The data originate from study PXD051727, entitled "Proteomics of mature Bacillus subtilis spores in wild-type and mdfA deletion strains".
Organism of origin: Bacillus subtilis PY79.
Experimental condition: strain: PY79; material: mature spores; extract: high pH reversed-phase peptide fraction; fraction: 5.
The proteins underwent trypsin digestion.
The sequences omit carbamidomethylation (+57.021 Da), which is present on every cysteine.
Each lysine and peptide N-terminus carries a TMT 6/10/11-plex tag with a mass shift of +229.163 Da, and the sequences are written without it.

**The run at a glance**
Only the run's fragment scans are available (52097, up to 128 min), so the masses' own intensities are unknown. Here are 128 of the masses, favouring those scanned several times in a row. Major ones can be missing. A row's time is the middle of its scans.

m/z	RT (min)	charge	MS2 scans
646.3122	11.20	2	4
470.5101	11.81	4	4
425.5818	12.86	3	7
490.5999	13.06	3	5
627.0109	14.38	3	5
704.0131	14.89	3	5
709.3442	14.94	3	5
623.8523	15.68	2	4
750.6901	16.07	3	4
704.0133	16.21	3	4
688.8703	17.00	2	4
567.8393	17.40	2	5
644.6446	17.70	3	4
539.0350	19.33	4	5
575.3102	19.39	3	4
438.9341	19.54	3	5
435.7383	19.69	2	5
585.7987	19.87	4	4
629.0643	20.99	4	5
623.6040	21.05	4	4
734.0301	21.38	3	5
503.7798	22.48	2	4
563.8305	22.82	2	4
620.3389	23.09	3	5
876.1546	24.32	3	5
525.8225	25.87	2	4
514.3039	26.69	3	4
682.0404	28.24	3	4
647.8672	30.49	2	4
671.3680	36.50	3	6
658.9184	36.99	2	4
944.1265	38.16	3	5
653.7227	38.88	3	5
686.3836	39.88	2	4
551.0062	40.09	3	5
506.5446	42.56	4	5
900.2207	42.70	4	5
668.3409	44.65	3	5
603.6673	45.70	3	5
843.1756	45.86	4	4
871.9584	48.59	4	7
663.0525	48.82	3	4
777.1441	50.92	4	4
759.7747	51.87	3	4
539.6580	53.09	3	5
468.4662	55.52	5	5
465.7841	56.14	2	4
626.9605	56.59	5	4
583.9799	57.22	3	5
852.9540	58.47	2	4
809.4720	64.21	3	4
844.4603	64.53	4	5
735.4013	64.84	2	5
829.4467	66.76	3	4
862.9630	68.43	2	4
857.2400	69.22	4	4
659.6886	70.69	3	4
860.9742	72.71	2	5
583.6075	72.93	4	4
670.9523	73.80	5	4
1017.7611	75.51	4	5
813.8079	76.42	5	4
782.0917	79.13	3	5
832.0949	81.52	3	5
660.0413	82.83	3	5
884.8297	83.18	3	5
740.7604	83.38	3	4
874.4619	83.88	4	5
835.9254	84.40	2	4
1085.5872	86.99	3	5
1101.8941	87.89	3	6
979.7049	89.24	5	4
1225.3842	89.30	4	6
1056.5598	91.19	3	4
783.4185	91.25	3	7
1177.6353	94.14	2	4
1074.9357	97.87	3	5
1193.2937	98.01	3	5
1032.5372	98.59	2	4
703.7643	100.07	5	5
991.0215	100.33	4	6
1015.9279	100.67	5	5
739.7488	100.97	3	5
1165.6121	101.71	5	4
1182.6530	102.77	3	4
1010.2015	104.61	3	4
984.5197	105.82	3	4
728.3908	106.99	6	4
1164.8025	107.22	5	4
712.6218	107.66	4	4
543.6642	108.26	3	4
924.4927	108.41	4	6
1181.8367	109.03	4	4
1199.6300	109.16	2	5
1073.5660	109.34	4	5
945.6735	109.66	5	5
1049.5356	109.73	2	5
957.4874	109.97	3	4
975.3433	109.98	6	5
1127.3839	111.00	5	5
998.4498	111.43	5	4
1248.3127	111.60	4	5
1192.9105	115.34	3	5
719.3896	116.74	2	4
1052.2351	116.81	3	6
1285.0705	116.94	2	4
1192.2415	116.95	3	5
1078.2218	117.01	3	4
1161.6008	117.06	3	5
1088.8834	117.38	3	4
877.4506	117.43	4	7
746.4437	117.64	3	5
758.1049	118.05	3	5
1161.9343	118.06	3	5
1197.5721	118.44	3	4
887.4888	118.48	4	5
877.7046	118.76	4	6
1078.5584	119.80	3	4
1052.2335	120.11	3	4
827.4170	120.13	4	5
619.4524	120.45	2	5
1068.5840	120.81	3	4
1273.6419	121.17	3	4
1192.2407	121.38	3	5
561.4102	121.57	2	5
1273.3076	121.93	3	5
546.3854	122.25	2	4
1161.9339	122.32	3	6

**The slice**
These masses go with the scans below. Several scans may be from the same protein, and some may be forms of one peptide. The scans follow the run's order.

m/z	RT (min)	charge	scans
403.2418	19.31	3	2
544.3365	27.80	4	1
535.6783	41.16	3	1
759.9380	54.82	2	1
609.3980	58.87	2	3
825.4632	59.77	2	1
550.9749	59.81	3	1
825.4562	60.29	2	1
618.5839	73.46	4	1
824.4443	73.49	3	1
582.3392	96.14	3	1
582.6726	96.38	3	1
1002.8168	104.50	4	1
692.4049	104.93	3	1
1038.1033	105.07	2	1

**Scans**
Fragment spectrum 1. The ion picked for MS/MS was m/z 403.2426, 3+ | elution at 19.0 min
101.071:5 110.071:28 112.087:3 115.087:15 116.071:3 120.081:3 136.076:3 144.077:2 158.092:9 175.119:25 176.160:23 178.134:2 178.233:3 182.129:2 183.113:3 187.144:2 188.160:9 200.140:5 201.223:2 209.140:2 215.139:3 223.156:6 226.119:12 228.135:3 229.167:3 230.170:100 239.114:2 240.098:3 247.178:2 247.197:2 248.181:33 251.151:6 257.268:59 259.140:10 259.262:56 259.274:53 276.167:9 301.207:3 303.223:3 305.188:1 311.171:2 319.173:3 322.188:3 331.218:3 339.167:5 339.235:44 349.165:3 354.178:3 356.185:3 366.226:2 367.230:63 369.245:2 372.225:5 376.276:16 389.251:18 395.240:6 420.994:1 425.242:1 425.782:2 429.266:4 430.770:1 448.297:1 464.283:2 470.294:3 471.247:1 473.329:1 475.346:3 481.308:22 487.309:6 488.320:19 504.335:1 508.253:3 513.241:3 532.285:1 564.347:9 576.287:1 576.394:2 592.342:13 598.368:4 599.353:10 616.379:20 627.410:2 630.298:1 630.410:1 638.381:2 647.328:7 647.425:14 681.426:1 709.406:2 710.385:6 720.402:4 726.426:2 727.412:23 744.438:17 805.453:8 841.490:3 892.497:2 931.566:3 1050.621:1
First choice: HPQQVLTR
Estimated confidence: 0.99
Alternative assignments: n/a
Source protein: Uncharacterized transcriptional regulatory protein YkoG (ykoG, O34903)
Ion assignments: 101.071 -> imm. Q, 110.071 -> imm. H, 112.087 -> imm. R-NH3, 158.092 -> y1-NH3, 175.119 -> y1, 230.170 -> whole tag, 259.140 -> y2-NH3, 276.167 -> y2, 339.235 -> a1, 354.178 -> internal PQQ, 367.230 -> b1, 372.225 -> y3-NH3, 389.251 -> y3, 464.283 -> b2, 488.320 -> y4, 564.347 -> a3, 592.342 -> b3, 598.368 -> y5-H2O, 599.353 -> y5-NH3, 616.379 -> y5, 720.402 -> b4, 726.426 -> y6-H2O, 727.412 -> y6-NH3, 744.438 -> y6, 841.490 -> y7

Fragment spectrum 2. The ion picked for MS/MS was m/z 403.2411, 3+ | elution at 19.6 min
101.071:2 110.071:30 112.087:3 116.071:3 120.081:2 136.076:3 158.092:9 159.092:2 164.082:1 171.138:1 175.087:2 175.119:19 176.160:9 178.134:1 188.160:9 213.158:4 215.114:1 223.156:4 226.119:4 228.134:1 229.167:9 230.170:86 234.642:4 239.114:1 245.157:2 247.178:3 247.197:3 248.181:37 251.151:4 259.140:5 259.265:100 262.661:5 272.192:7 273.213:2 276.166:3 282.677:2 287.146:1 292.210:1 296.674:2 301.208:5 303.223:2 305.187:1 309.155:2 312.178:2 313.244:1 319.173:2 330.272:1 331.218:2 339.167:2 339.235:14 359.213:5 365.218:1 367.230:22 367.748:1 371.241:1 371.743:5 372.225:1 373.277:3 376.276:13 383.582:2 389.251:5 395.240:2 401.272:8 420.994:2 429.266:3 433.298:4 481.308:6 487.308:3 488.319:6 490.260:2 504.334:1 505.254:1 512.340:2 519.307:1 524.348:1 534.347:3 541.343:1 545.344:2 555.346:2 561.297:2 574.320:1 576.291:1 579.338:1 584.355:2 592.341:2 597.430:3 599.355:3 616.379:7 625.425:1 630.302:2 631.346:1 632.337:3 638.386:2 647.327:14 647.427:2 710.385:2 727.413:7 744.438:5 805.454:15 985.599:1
The same precursor as scan 1. The peaks in common include scan 1's b1, b3, y1, y2, y3, y4, y5 and y6.
First choice: HPQQVLTR
Estimated confidence: 0.99
Alternative assignments: n/a
Source protein: Uncharacterized transcriptional regulatory protein YkoG (ykoG, O34903)
Ion assignments: 101.071 -> imm. Q, 110.071 -> imm. H, 112.087 -> imm. R-NH3, 158.092 -> y1-NH3, 175.119 -> y1, 230.170 -> whole tag, 259.140 -> y2-NH3, 276.166 -> y2, 296.674 -> b3++, 339.235 -> a1, 367.230 -> b1, 371.241 -> y3-H2O, 372.225 -> y3-NH3, 389.251 -> y3, 488.319 -> y4, 592.341 -> b3, 599.355 -> y5-NH3, 616.379 -> y5, 727.413 -> y6-NH3, 744.438 -> y6

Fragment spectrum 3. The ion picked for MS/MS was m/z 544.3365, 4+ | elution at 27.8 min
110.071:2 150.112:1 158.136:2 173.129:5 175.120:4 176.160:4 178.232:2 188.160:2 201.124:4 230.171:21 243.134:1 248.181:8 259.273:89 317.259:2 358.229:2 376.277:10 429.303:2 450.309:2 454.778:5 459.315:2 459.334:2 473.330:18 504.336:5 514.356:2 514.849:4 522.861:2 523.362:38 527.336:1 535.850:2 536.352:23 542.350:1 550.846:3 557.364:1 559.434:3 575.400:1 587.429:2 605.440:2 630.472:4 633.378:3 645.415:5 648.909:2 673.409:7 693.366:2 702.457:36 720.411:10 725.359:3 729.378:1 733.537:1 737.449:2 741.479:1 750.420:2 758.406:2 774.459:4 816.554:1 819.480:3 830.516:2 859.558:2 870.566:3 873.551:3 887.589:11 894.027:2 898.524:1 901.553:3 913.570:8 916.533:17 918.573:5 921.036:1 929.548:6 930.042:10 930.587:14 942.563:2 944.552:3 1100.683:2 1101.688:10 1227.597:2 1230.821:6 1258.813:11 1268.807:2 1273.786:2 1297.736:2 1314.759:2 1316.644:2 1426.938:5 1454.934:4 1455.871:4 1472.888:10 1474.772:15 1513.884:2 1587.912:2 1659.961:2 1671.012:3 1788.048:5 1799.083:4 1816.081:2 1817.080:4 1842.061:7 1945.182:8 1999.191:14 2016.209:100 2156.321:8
First choice: KDQAKPVSEQK
Estimated confidence: 0.99
Alternative assignments: n/a
Source protein: Dihydrolipoyllysine-residue acetyltransferase component of acetoin cleaving system (acoC, O31550)
Ion assignments: 230.171 -> whole tag, 376.277 -> y1, 504.336 -> y2, 559.434 -> a1, 587.429 -> b1, 633.378 -> y3, 702.457 -> b2, 720.411 -> y4, 819.480 -> y5, 830.516 -> b3, 898.524 -> y6-H2O, 901.553 -> b4, 916.533 -> y6, 1230.821 -> a5, 1258.813 -> b5, 1273.786 -> y7, 1426.938 -> a7, 1454.934 -> b7, 1455.871 -> y9-NH3, 1472.888 -> y9, 1587.912 -> y10, 1671.012 -> b9, 1799.083 -> b10

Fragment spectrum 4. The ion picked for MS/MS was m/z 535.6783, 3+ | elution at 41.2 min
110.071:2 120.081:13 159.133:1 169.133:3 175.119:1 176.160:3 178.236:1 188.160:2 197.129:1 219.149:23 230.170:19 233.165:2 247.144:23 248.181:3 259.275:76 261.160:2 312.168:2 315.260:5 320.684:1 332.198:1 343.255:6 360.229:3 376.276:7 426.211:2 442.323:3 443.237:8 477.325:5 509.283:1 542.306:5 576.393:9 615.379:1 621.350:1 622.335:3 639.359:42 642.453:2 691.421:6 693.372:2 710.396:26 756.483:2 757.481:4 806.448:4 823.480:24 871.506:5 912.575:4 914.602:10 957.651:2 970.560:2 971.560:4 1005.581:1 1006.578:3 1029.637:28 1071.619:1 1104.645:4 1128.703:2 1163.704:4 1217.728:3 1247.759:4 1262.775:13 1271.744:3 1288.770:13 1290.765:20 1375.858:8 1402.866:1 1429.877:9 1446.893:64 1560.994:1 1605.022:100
First choice: IVKDDVTK
Estimated confidence: 0.99
Alternative assignments: n/a
Source protein: Dihydrolipoyllysine-residue acetyltransferase component of acetoin cleaving system (acoC, O31550)
Ion assignments: 230.170 -> whole tag, 315.260 -> a1, 343.255 -> b1, 376.276 -> y1, 442.323 -> b2, 477.325 -> y2, 576.393 -> y3, 615.379 -> b7++, 691.421 -> y4, 806.448 -> y5, 914.602 -> b4, 1029.637 -> b5, 1128.703 -> b6, 1163.704 -> y6, 1262.775 -> y7, 1605.022 -> precursor

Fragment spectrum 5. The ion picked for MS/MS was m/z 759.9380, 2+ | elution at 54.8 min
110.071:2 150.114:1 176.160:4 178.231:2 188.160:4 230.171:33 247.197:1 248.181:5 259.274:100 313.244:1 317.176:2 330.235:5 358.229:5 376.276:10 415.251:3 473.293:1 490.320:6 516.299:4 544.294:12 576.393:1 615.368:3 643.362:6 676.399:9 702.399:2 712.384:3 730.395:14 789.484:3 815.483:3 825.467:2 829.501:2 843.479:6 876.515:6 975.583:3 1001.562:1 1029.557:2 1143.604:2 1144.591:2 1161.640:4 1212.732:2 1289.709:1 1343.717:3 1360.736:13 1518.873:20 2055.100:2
First choice: QGEVSIWNK
Estimated confidence: 0.99
Alternative assignments: n/a
Source protein: Dihydrolipoyllysine-residue acetyltransferase component of acetoin cleaving system (acoC, O31550)
Ion assignments: 230.171 -> whole tag, 330.235 -> a1, 358.229 -> b1, 376.276 -> y1, 415.251 -> b2, 473.293 -> y2-NH3, 490.320 -> y2, 516.299 -> a3, 544.294 -> b3, 615.368 -> a4, 643.362 -> b4, 676.399 -> y3, 702.399 -> a5, 712.384 -> b5-H2O, 730.395 -> b5, 789.484 -> y4, 815.483 -> a6, 825.467 -> b6-H2O, 843.479 -> b6, 876.515 -> y5, 975.583 -> y6, 1001.562 -> a7, 1029.557 -> b7, 1143.604 -> b8, 1161.640 -> y8, 1518.873 -> precursor

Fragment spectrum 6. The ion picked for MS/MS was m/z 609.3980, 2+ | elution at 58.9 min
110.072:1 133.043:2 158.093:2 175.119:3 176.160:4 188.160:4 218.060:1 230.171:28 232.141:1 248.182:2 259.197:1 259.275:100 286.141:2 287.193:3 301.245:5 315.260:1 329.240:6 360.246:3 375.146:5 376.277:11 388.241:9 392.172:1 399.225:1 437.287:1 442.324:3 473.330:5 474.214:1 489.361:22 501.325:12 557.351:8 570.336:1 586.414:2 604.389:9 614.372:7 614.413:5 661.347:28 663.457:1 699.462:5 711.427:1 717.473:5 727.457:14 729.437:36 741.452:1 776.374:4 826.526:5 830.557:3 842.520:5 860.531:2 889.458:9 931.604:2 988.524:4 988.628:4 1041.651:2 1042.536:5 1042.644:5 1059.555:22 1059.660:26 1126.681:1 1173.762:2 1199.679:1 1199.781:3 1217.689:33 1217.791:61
First choice: GTLIDIK
Estimated confidence: 0.99
Alternative assignments: n/a
Source protein: Dihydrolipoyllysine-residue acetyltransferase component of acetoin cleaving system (acoC, O31550)
Ion assignments: 230.171 -> whole tag, 259.197 -> a1, 287.193 -> b1, 360.246 -> a2, 376.277 -> y1, 388.241 -> b2, 473.330 -> a3, 489.361 -> y2, 501.325 -> b3, 586.414 -> a4, 604.389 -> y3, 614.413 -> b4, 699.462 -> y4-H2O, 711.427 -> b5-H2O, 717.473 -> y4, 729.437 -> b5, 830.557 -> y5, 842.520 -> b6, 931.604 -> y6, 1217.791 -> precursor
Looks chimeric with: VLDGLVCGR [z=2] - 175.119 -> y1, 232.141 -> y2, 392.172 -> y3, 442.324 -> b2, 557.351 -> b3, 614.372 -> b4, 661.347 -> y6, 727.457 -> b5, 776.374 -> y7, 826.526 -> b6, 889.458 -> y8

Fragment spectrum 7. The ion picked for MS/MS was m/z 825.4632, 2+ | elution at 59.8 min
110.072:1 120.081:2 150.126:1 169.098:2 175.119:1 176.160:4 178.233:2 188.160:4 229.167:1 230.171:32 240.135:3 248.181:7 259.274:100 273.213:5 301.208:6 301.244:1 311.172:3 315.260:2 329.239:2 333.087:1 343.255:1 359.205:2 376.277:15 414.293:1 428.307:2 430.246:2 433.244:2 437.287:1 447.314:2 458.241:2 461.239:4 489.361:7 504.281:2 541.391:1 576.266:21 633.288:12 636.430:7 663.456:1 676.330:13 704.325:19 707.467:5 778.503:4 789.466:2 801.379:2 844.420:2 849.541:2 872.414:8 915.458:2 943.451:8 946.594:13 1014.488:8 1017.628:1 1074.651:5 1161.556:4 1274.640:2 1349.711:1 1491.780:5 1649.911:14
First choice: ACDGAPAAAFLK
Estimated confidence: 0.90
Alternative assignments: n/a
Source protein: Dihydrolipoyllysine-residue acetyltransferase component of acetoin cleaving system (acoC, O31550)
Ion assignments: 120.081 -> imm. F, 169.098 -> internal AP, 230.171 -> whole tag, 240.135 -> internal APA, 273.213 -> a1, 301.208 -> b1, 311.172 -> internal APAA, 333.087 -> internal CDG, 376.277 -> y1, 433.244 -> a2, 458.241 -> internal PAAAF, 461.239 -> b2, 489.361 -> y2, 576.266 -> b3, 633.288 -> b4, 636.430 -> y3, 676.330 -> a5, 704.325 -> b5, 707.467 -> y4, 778.503 -> y5, 801.379 -> b6, 844.420 -> a7, 849.541 -> y6, 872.414 -> b7, 915.458 -> a8, 943.451 -> b8, 946.594 -> y7, 1014.488 -> b9, 1017.628 -> y8, 1074.651 -> y9, 1161.556 -> b10, 1274.640 -> b11, 1349.711 -> y11, 1649.911 -> precursor

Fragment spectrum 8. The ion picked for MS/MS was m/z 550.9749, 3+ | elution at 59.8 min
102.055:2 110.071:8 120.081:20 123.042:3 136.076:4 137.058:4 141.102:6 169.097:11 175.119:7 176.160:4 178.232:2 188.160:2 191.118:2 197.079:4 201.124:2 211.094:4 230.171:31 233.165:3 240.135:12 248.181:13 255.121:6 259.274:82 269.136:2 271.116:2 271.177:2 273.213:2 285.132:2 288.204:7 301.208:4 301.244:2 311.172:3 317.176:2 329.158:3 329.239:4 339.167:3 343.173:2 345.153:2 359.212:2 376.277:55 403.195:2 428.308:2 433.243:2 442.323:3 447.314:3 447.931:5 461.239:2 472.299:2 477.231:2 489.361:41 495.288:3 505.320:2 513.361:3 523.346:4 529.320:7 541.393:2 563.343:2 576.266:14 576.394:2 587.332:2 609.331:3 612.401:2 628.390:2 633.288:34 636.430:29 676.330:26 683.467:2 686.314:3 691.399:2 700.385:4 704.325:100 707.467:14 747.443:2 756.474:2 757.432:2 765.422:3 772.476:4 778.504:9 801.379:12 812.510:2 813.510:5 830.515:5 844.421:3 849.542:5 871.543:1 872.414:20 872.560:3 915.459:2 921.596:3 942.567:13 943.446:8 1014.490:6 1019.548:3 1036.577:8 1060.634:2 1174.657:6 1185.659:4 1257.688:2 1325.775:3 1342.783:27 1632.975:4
First choice: ACDGAPAAAFLK with an M+1 precursor
Estimated confidence: 0.99
Alternative assignments: n/a
Source protein: Dihydrolipoyllysine-residue acetyltransferase component of acetoin cleaving system (acoC, O31550)
Ion assignments: 120.081 -> imm. F, 141.102 -> internal AP-CO, 169.097 -> internal AP, 230.171 -> whole tag, 240.135 -> internal APA, 273.213 -> a1, 301.208 -> b1, 311.172 -> internal APAA, 376.277 -> y1, 433.243 -> a2, 461.239 -> b2, 489.361 -> y2, 529.320 -> y9-NH3++, 576.266 -> b3, 633.288 -> b4, 636.430 -> y3, 676.330 -> a5, 686.314 -> b5-H2O, 704.325 -> b5, 707.467 -> y4, 778.504 -> y5, 801.379 -> b6, 844.421 -> a7, 849.542 -> y6, 872.414 -> b7, 915.459 -> a8, 943.446 -> b8, 1014.490 -> b9

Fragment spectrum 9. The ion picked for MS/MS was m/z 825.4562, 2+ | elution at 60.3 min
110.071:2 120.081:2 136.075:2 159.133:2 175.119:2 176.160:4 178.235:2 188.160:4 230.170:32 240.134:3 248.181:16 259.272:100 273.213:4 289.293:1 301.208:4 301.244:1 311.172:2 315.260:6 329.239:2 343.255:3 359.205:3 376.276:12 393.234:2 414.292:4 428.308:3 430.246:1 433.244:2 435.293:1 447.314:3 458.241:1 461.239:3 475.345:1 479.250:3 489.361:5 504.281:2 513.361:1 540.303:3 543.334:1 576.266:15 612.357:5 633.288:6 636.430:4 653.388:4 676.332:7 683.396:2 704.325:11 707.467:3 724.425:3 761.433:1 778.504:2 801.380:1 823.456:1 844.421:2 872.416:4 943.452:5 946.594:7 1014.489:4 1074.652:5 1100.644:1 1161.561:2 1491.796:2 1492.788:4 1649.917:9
The same precursor as scan 7. The peaks in common include that scan's b10, y1, y2, y3, y4, y5, y7 and y9.
First choice: ACDGAPAAAFLK
Estimated confidence: 0.99
Alternative assignments: n/a
Source protein: Dihydrolipoyllysine-residue acetyltransferase component of acetoin cleaving system (acoC, O31550)
Ion assignments: 120.081 -> imm. F, 230.170 -> whole tag, 240.134 -> internal APA, 273.213 -> a1, 301.208 -> b1, 311.172 -> internal APAA, 376.276 -> y1, 433.244 -> a2, 458.241 -> internal PAAAF, 461.239 -> b2, 489.361 -> y2, 576.266 -> b3, 633.288 -> b4, 636.430 -> y3, 676.332 -> a5, 704.325 -> b5, 707.467 -> y4, 778.504 -> y5, 801.380 -> b6, 844.421 -> a7, 872.416 -> b7, 943.452 -> b8, 946.594 -> y7, 1014.489 -> b9, 1074.652 -> y9, 1161.561 -> b10, 1649.917 -> precursor

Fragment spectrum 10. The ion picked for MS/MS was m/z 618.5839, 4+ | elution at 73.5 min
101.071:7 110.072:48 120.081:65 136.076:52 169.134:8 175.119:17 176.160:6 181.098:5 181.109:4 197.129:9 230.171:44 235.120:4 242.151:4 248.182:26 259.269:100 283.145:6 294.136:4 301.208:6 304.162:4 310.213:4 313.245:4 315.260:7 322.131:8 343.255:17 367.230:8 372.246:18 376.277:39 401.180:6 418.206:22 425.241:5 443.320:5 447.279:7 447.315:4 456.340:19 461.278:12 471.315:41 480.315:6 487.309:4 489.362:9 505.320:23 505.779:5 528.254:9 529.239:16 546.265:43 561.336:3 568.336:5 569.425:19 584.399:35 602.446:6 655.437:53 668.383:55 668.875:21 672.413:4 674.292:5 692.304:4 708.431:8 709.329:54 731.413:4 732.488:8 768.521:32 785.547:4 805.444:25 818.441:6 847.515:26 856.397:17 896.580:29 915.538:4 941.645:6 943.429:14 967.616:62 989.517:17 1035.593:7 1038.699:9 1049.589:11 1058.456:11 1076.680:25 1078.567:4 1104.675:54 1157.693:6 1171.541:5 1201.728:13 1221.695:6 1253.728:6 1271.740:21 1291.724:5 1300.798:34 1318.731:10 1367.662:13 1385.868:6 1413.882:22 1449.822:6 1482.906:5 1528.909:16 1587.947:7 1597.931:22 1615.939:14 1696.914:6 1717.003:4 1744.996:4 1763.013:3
First choice: AAVLALQAHPVLN(+0.98)SFYQNER
Estimated confidence: 0.99
Alternative assignments: n/a
Source protein: Dihydrolipoyllysine-residue acetyltransferase component of acetoin cleaving system (acoC, O31550)
Ion assignments: 101.071 -> imm. Q, 110.072 -> imm. H, 120.081 -> imm. F, 136.076 -> imm. Y, 169.134 -> internal PV-CO, 175.119 -> y1, 197.129 -> internal PV, 230.171 -> whole tag, 235.120 -> internal HP, 242.151 -> internal LQ, 301.208 -> b1, 304.162 -> y2, 310.213 -> internal PVL, 372.246 -> b2, 401.180 -> y3-NH3, 418.206 -> y3, 425.241 -> internal PVLN(+0.98), 443.320 -> a3, 471.315 -> b3, 528.254 -> y4-H2O, 529.239 -> y4-NH3, 546.265 -> y4, 584.399 -> b4, 655.437 -> b5, 692.304 -> y5-NH3, 709.329 -> y5, 768.521 -> b6, 856.397 -> y6, 896.580 -> b7, 943.429 -> y7, 967.616 -> b8, 1058.456 -> y8, 1076.680 -> a9, 1104.675 -> b9, 1171.541 -> y9, 1201.728 -> b10, 1300.798 -> b11, 1367.662 -> y11, 1413.882 -> b12, 1528.909 -> b13, 1587.947 -> a14, 1597.931 -> b14-H2O, 1615.939 -> b14, 1744.996 -> b15-H2O, 1763.013 -> b15

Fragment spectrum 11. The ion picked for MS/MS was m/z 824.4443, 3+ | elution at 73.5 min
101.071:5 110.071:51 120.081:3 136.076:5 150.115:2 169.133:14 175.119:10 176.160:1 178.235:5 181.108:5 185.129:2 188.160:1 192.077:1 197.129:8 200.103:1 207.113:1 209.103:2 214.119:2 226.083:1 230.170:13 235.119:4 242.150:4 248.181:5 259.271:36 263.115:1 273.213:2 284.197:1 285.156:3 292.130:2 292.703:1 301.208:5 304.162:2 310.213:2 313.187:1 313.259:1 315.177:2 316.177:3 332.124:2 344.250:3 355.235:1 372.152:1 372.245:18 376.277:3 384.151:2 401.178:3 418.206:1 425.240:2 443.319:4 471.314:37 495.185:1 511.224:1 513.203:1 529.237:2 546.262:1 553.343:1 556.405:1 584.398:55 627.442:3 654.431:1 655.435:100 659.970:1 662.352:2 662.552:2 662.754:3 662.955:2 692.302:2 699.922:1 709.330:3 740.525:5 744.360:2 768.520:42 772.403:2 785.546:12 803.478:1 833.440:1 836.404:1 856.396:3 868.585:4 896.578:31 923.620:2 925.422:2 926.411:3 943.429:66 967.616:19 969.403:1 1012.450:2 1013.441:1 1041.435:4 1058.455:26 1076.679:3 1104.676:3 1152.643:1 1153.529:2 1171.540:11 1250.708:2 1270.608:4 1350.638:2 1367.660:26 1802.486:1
Same neutral mass as scan 10, at another charge and at about the same time. The peaks in common include scan 10's y3, y4, y5, y6, y7, y8, y9 and y11.
First choice: AAVLALQAHPVLN(+0.98)SFYQNER
Estimated confidence: 0.99
Alternative assignments: n/a
Source protein: Dihydrolipoyllysine-residue acetyltransferase component of acetoin cleaving system (acoC, O31550)
Ion assignments: 101.071 -> imm. Q, 110.071 -> imm. H, 120.081 -> imm. F, 136.076 -> imm. Y, 169.133 -> internal PV-CO, 175.119 -> y1, 181.108 -> internal AH-CO, 185.129 -> internal LA, 197.129 -> internal PV, 200.103 -> internal QA, 209.103 -> internal AH, 230.170 -> whole tag, 235.119 -> internal HP, 242.150 -> internal LQ, 273.213 -> a1, 284.197 -> internal AVL, 292.130 -> internal YQ, 301.208 -> b1, 304.162 -> y2, 310.213 -> internal PVL, 313.187 -> internal ALQ, 344.250 -> a2, 355.235 -> internal AVLA, 372.152 -> internal QNE, 372.245 -> b2, 401.178 -> y3-NH3, 418.206 -> y3, 425.240 -> internal PVLN(+0.98), 443.319 -> a3, 471.314 -> b3, 513.203 -> internal N(+0.98)SFY, 529.237 -> y4-NH3, 546.262 -> y4, 556.405 -> a4, 584.398 -> b4, 627.442 -> a5, 655.435 -> b5, 692.302 -> y5-NH3, 709.330 -> y5, 740.525 -> a6, 768.520 -> b6, 856.396 -> y6, 868.585 -> a7, 896.578 -> b7, 925.422 -> y7-H2O, 926.411 -> y7-NH3, 943.429 -> y7, 967.616 -> b8, 1041.435 -> y8-NH3, 1058.455 -> y8, 1076.679 -> a9, 1104.676 -> b9, 1153.529 -> y9-H2O, 1171.540 -> y9, 1270.608 -> y10, 1350.638 -> y11-NH3, 1367.660 -> y11

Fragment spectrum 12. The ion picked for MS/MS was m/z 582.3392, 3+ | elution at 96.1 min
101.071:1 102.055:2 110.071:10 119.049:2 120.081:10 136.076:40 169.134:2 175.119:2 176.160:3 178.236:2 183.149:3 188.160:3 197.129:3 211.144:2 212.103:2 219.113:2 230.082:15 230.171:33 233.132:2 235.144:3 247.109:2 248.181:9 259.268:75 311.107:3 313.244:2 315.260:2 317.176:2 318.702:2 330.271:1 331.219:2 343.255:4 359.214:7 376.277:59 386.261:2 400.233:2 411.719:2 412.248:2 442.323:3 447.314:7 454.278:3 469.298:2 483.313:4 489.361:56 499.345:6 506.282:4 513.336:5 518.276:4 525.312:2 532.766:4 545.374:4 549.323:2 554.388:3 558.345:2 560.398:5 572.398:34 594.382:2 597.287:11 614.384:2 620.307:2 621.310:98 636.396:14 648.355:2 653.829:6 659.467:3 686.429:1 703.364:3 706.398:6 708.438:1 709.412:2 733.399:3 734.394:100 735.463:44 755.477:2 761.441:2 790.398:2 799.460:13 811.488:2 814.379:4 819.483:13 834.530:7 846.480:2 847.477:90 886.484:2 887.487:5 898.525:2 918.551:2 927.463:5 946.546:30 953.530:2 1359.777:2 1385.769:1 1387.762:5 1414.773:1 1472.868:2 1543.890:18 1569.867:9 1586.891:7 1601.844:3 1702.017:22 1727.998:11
First choice: EFDLLVYM(+15.99)LK
Estimated confidence: 0.99
Alternative assignments: n/a
Source protein: Uncharacterized transcriptional regulatory protein YkoG (ykoG, O34903)
Ion assignments: 102.055 -> imm. E, 120.081 -> imm. F, 136.076 -> imm. Y, 230.171 -> whole tag, 311.107 -> internal YM(+15.99), 318.702 -> y3++, 331.219 -> a1, 359.214 -> b1, 376.277 -> y1, 400.233 -> y4++, 489.361 -> y2, 506.282 -> b2, 572.398 -> y3-CH4SO, 621.310 -> b3, 636.396 -> y3, 706.398 -> a4, 734.394 -> b4, 735.463 -> y4-CH4SO, 799.460 -> y4, 819.483 -> a5, 834.530 -> y5-CH4SO, 847.477 -> b5, 898.525 -> y5, 918.551 -> a6, 946.546 -> b6

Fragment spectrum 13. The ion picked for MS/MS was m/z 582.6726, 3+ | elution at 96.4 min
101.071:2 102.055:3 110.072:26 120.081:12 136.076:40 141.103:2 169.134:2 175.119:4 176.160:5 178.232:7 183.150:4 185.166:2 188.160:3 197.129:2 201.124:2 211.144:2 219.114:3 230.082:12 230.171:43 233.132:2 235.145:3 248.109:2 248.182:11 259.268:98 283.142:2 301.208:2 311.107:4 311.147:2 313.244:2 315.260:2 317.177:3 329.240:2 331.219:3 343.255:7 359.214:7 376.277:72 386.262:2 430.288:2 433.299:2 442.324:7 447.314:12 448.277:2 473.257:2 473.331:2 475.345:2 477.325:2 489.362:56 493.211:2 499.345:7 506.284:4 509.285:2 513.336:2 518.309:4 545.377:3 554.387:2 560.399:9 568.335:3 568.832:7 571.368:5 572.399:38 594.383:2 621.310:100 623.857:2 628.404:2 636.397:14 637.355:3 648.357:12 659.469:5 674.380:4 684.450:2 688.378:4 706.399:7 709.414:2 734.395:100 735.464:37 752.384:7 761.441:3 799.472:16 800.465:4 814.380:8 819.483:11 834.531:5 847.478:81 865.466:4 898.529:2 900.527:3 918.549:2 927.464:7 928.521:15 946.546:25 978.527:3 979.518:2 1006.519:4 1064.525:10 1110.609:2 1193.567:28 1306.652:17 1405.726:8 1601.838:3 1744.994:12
First choice: EFDLLVYM(+15.99)LK with an M+1 precursor
Estimated confidence: 0.99
Alternative assignments: n/a
Source protein: Uncharacterized transcriptional regulatory protein YkoG (ykoG, O34903)
Ion assignments: 102.055 -> imm. E, 120.081 -> imm. F, 136.076 -> imm. Y, 230.171 -> whole tag, 311.107 -> internal YM(+15.99), 331.219 -> a1, 359.214 -> b1, 376.277 -> y1, 489.362 -> y2, 506.284 -> b2, 572.399 -> y3-CH4SO, 621.310 -> b3, 636.397 -> y3, 706.399 -> a4, 734.395 -> b4, 735.464 -> y4-CH4SO, 819.483 -> a5, 834.531 -> y5-CH4SO, 847.478 -> b5, 898.529 -> y5, 918.549 -> a6, 946.546 -> b6, 1744.994 -> precursor

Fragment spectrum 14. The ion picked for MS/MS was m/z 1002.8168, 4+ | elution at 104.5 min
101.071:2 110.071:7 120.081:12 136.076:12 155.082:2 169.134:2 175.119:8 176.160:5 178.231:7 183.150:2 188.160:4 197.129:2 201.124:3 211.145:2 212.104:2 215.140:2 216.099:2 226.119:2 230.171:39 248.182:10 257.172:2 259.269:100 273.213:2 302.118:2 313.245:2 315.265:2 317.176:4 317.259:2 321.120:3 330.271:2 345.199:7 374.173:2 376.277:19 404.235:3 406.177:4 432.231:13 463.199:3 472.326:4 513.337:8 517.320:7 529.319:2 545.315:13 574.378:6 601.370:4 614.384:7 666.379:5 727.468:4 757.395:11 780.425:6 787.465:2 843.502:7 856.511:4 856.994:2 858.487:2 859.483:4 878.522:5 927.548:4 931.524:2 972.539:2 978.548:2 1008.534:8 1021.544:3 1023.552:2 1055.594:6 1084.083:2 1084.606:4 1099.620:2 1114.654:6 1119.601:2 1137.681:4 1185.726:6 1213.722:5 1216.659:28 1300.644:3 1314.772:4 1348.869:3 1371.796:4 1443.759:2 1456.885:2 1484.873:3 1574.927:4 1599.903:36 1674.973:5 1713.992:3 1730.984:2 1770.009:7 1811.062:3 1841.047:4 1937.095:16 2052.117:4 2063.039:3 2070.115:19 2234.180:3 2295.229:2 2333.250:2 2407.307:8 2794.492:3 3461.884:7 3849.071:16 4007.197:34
First choice: DSIPDKVTGLDIGAN(+0.98)DYVTKPFEIEELLAR with an M+1 precursor
Estimated confidence: 0.45
Alternative assignments: DSIPDKVTGLDIGANDYVTKPFEIEELLAR with an M+2 precursor 0.45
A deamidated peptide is hard to tell from a heavier isotope of the unmodified one.
Source protein: Uncharacterized transcriptional regulatory protein YkoG (ykoG, O34903)
Ion assignments, assuming the first: 120.081 -> imm. F, 136.076 -> imm. Y, 175.119 -> y1, 230.171 -> whole tag, 345.199 -> b1, 374.173 -> internal PFE, 404.235 -> a2, 432.231 -> b2, 472.326 -> y4, 517.320 -> a3, 545.315 -> b3, 601.370 -> y5, 757.395 -> b5, 787.465 -> y11++, 843.502 -> y7, 856.994 -> b12++, 878.522 -> y13-H2O++, 972.539 -> y8, 978.548 -> b15++, 1084.083 -> y16++, 1114.654 -> b6, 1119.601 -> y9, 1185.726 -> a7, 1213.722 -> b7, 1216.659 -> y10, 1314.772 -> b8, 1371.796 -> b9, 1456.885 -> a10, 1484.873 -> b10, 1599.903 -> b11, 1674.973 -> y12, 1770.009 -> b13, 1841.047 -> b14, 1937.095 -> y14, 2052.117 -> y15, 2234.180 -> b17, 2295.229 -> y18, 2333.250 -> b18, 2794.492 -> y23, 4007.197 -> precursor

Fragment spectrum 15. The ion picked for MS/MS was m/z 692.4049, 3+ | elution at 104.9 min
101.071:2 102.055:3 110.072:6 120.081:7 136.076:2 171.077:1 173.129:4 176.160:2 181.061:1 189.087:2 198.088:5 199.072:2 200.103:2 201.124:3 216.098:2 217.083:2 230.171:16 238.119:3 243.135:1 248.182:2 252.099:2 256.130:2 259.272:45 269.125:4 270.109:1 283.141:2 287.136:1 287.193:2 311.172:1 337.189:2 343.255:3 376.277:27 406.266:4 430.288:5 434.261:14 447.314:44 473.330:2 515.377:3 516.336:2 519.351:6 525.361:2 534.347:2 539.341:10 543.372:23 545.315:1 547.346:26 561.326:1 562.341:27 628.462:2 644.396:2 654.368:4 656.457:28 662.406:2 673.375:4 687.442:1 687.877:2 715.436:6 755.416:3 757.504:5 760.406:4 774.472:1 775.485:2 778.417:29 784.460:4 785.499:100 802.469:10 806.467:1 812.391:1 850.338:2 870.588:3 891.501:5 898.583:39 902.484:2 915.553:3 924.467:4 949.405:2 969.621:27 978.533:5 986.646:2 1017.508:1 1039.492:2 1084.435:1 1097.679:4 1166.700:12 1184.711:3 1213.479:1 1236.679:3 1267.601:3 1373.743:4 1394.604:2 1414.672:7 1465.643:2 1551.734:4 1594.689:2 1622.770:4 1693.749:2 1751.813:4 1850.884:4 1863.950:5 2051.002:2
First choice: LSLIELAQSISEN(+0.98)AK
Estimated confidence: 0.99
Alternative assignments: n/a
Source protein: Dihydrolipoyllysine-residue acetyltransferase component of acetoin cleaving system (acoC, O31550)
Ion assignments: 101.071 -> imm. Q, 102.055 -> imm. E, 173.129 -> internal SL-CO, 189.087 -> internal SE-CO, 198.088 -> internal QS-H2O, 199.072 -> internal SE-H2O, 200.103 -> internal AQ, 201.124 -> internal SL, 216.098 -> internal QS, 217.083 -> internal SE, 230.171 -> whole tag, 243.135 -> internal IE, 269.125 -> internal AQS-H2O, 287.136 -> internal AQS, 337.189 -> y4-H2O++, 343.255 -> b1, 376.277 -> y1, 430.288 -> b2, 447.314 -> y2, 515.377 -> a3, 525.361 -> b3-H2O, 543.372 -> b3, 545.315 -> y3-NH3, 562.341 -> y3, 628.462 -> a4, 656.457 -> b4, 673.375 -> y4-H2O, 757.504 -> a5, 760.406 -> y5-H2O, 778.417 -> y5, 785.499 -> b5, 870.588 -> a6, 891.501 -> y6, 898.583 -> b6, 969.621 -> b7, 978.533 -> y7, 1097.679 -> b8, 1166.700 -> b9-H2O, 1184.711 -> b9

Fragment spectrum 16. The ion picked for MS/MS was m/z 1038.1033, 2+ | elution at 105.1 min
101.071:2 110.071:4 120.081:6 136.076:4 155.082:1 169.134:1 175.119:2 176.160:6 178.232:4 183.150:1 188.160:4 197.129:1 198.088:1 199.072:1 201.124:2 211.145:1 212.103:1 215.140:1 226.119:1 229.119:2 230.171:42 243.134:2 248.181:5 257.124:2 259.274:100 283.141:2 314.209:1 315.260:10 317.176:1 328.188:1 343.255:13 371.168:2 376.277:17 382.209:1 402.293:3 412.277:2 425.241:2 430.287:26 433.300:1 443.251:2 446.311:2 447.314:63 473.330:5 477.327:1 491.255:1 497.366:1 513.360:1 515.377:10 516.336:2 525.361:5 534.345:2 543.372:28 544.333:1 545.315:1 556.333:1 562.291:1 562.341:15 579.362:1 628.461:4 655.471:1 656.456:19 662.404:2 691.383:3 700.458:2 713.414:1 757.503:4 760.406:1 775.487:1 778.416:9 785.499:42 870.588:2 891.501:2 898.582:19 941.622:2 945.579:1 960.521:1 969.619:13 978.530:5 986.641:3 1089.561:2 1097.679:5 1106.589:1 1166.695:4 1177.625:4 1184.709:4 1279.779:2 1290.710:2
The same neutral mass as scan 15, at another charge and at about the same time. The peaks in common include that scan's b8, b9, y1, y2, y3, y5, y6 and y7.
First choice: LSLIELAQSISEN(+0.98)AK
Estimated confidence: 0.99
Alternative assignments: n/a
Source protein: Dihydrolipoyllysine-residue acetyltransferase component of acetoin cleaving system (acoC, O31550)
Ion assignments: 101.071 -> imm. Q, 201.124 -> internal SL, 215.140 -> internal IE-CO, 230.171 -> whole tag, 243.134 -> internal IE, 314.209 -> internal SLI, 315.260 -> a1, 343.255 -> b1, 376.277 -> y1, 402.293 -> a2, 412.277 -> b2-H2O, 430.287 -> b2, 443.251 -> internal SLIE, 447.314 -> y2, 515.377 -> a3, 525.361 -> b3-H2O, 543.372 -> b3, 544.333 -> y3-H2O, 545.315 -> y3-NH3, 562.341 -> y3, 628.461 -> a4, 656.456 -> b4, 691.383 -> y4, 757.503 -> a5, 760.406 -> y5-H2O, 778.416 -> y5, 785.499 -> b5, 870.588 -> a6, 891.501 -> y6, 898.582 -> b6, 941.622 -> a7, 960.521 -> y7-H2O, 969.619 -> b7, 978.530 -> y7, 1089.561 -> y8-NH3, 1097.679 -> b8, 1106.589 -> y8, 1166.695 -> b9-H2O, 1177.625 -> y9, 1184.709 -> b9, 1279.779 -> b10-H2O, 1290.710 -> y10

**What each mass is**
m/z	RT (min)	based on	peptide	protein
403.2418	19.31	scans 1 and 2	HPQQVLTR	ykoG
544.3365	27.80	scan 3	KDQAKPVSEQK	acoC
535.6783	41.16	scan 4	IVKDDVTK	acoC
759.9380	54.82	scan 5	QGEVSIWNK	acoC
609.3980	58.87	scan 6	GTLIDIK	acoC
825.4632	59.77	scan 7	ACDGAPAAAFLK	acoC
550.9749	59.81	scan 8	ACDGAPAAAFLK with an M+1 precursor	acoC
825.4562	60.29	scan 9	ACDGAPAAAFLK	acoC
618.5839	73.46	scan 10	AAVLALQAHPVLN(+0.98)SFYQNER	acoC
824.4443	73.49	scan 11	AAVLALQAHPVLN(+0.98)SFYQNER	acoC
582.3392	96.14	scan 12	EFDLLVYM(+15.99)LK	ykoG
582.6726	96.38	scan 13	EFDLLVYM(+15.99)LK with an M+1 precursor	ykoG
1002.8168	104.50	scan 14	DSIPDKVTGLDIGAN(+0.98)DYVTKPFEIEELLAR with an M+1 precursor (uncertain)	ykoG
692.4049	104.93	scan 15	LSLIELAQSISEN(+0.98)AK	acoC
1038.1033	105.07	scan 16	LSLIELAQSISEN(+0.98)AK	acoC

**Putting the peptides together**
- Scans 1, 2, 12, 13 and 14: 3 peptides of Uncharacterized transcriptional regulatory protein YkoG (ykoG, O34903). These scans cover residues 85-114 and 160-177 of its 228 residues.
- Scans 3, 4, 5, 6, 7, 8, 9, 10, 11, 15 and 16: 7 peptides of Dihydrolipoyllysine-residue acetyltransferase component of acetoin cleaving system (acoC, O31550). These scans cover residues 16-24, 54-60, 146-153, 160-170, 236-255, 285-299 and 373-384 of its 398 residues.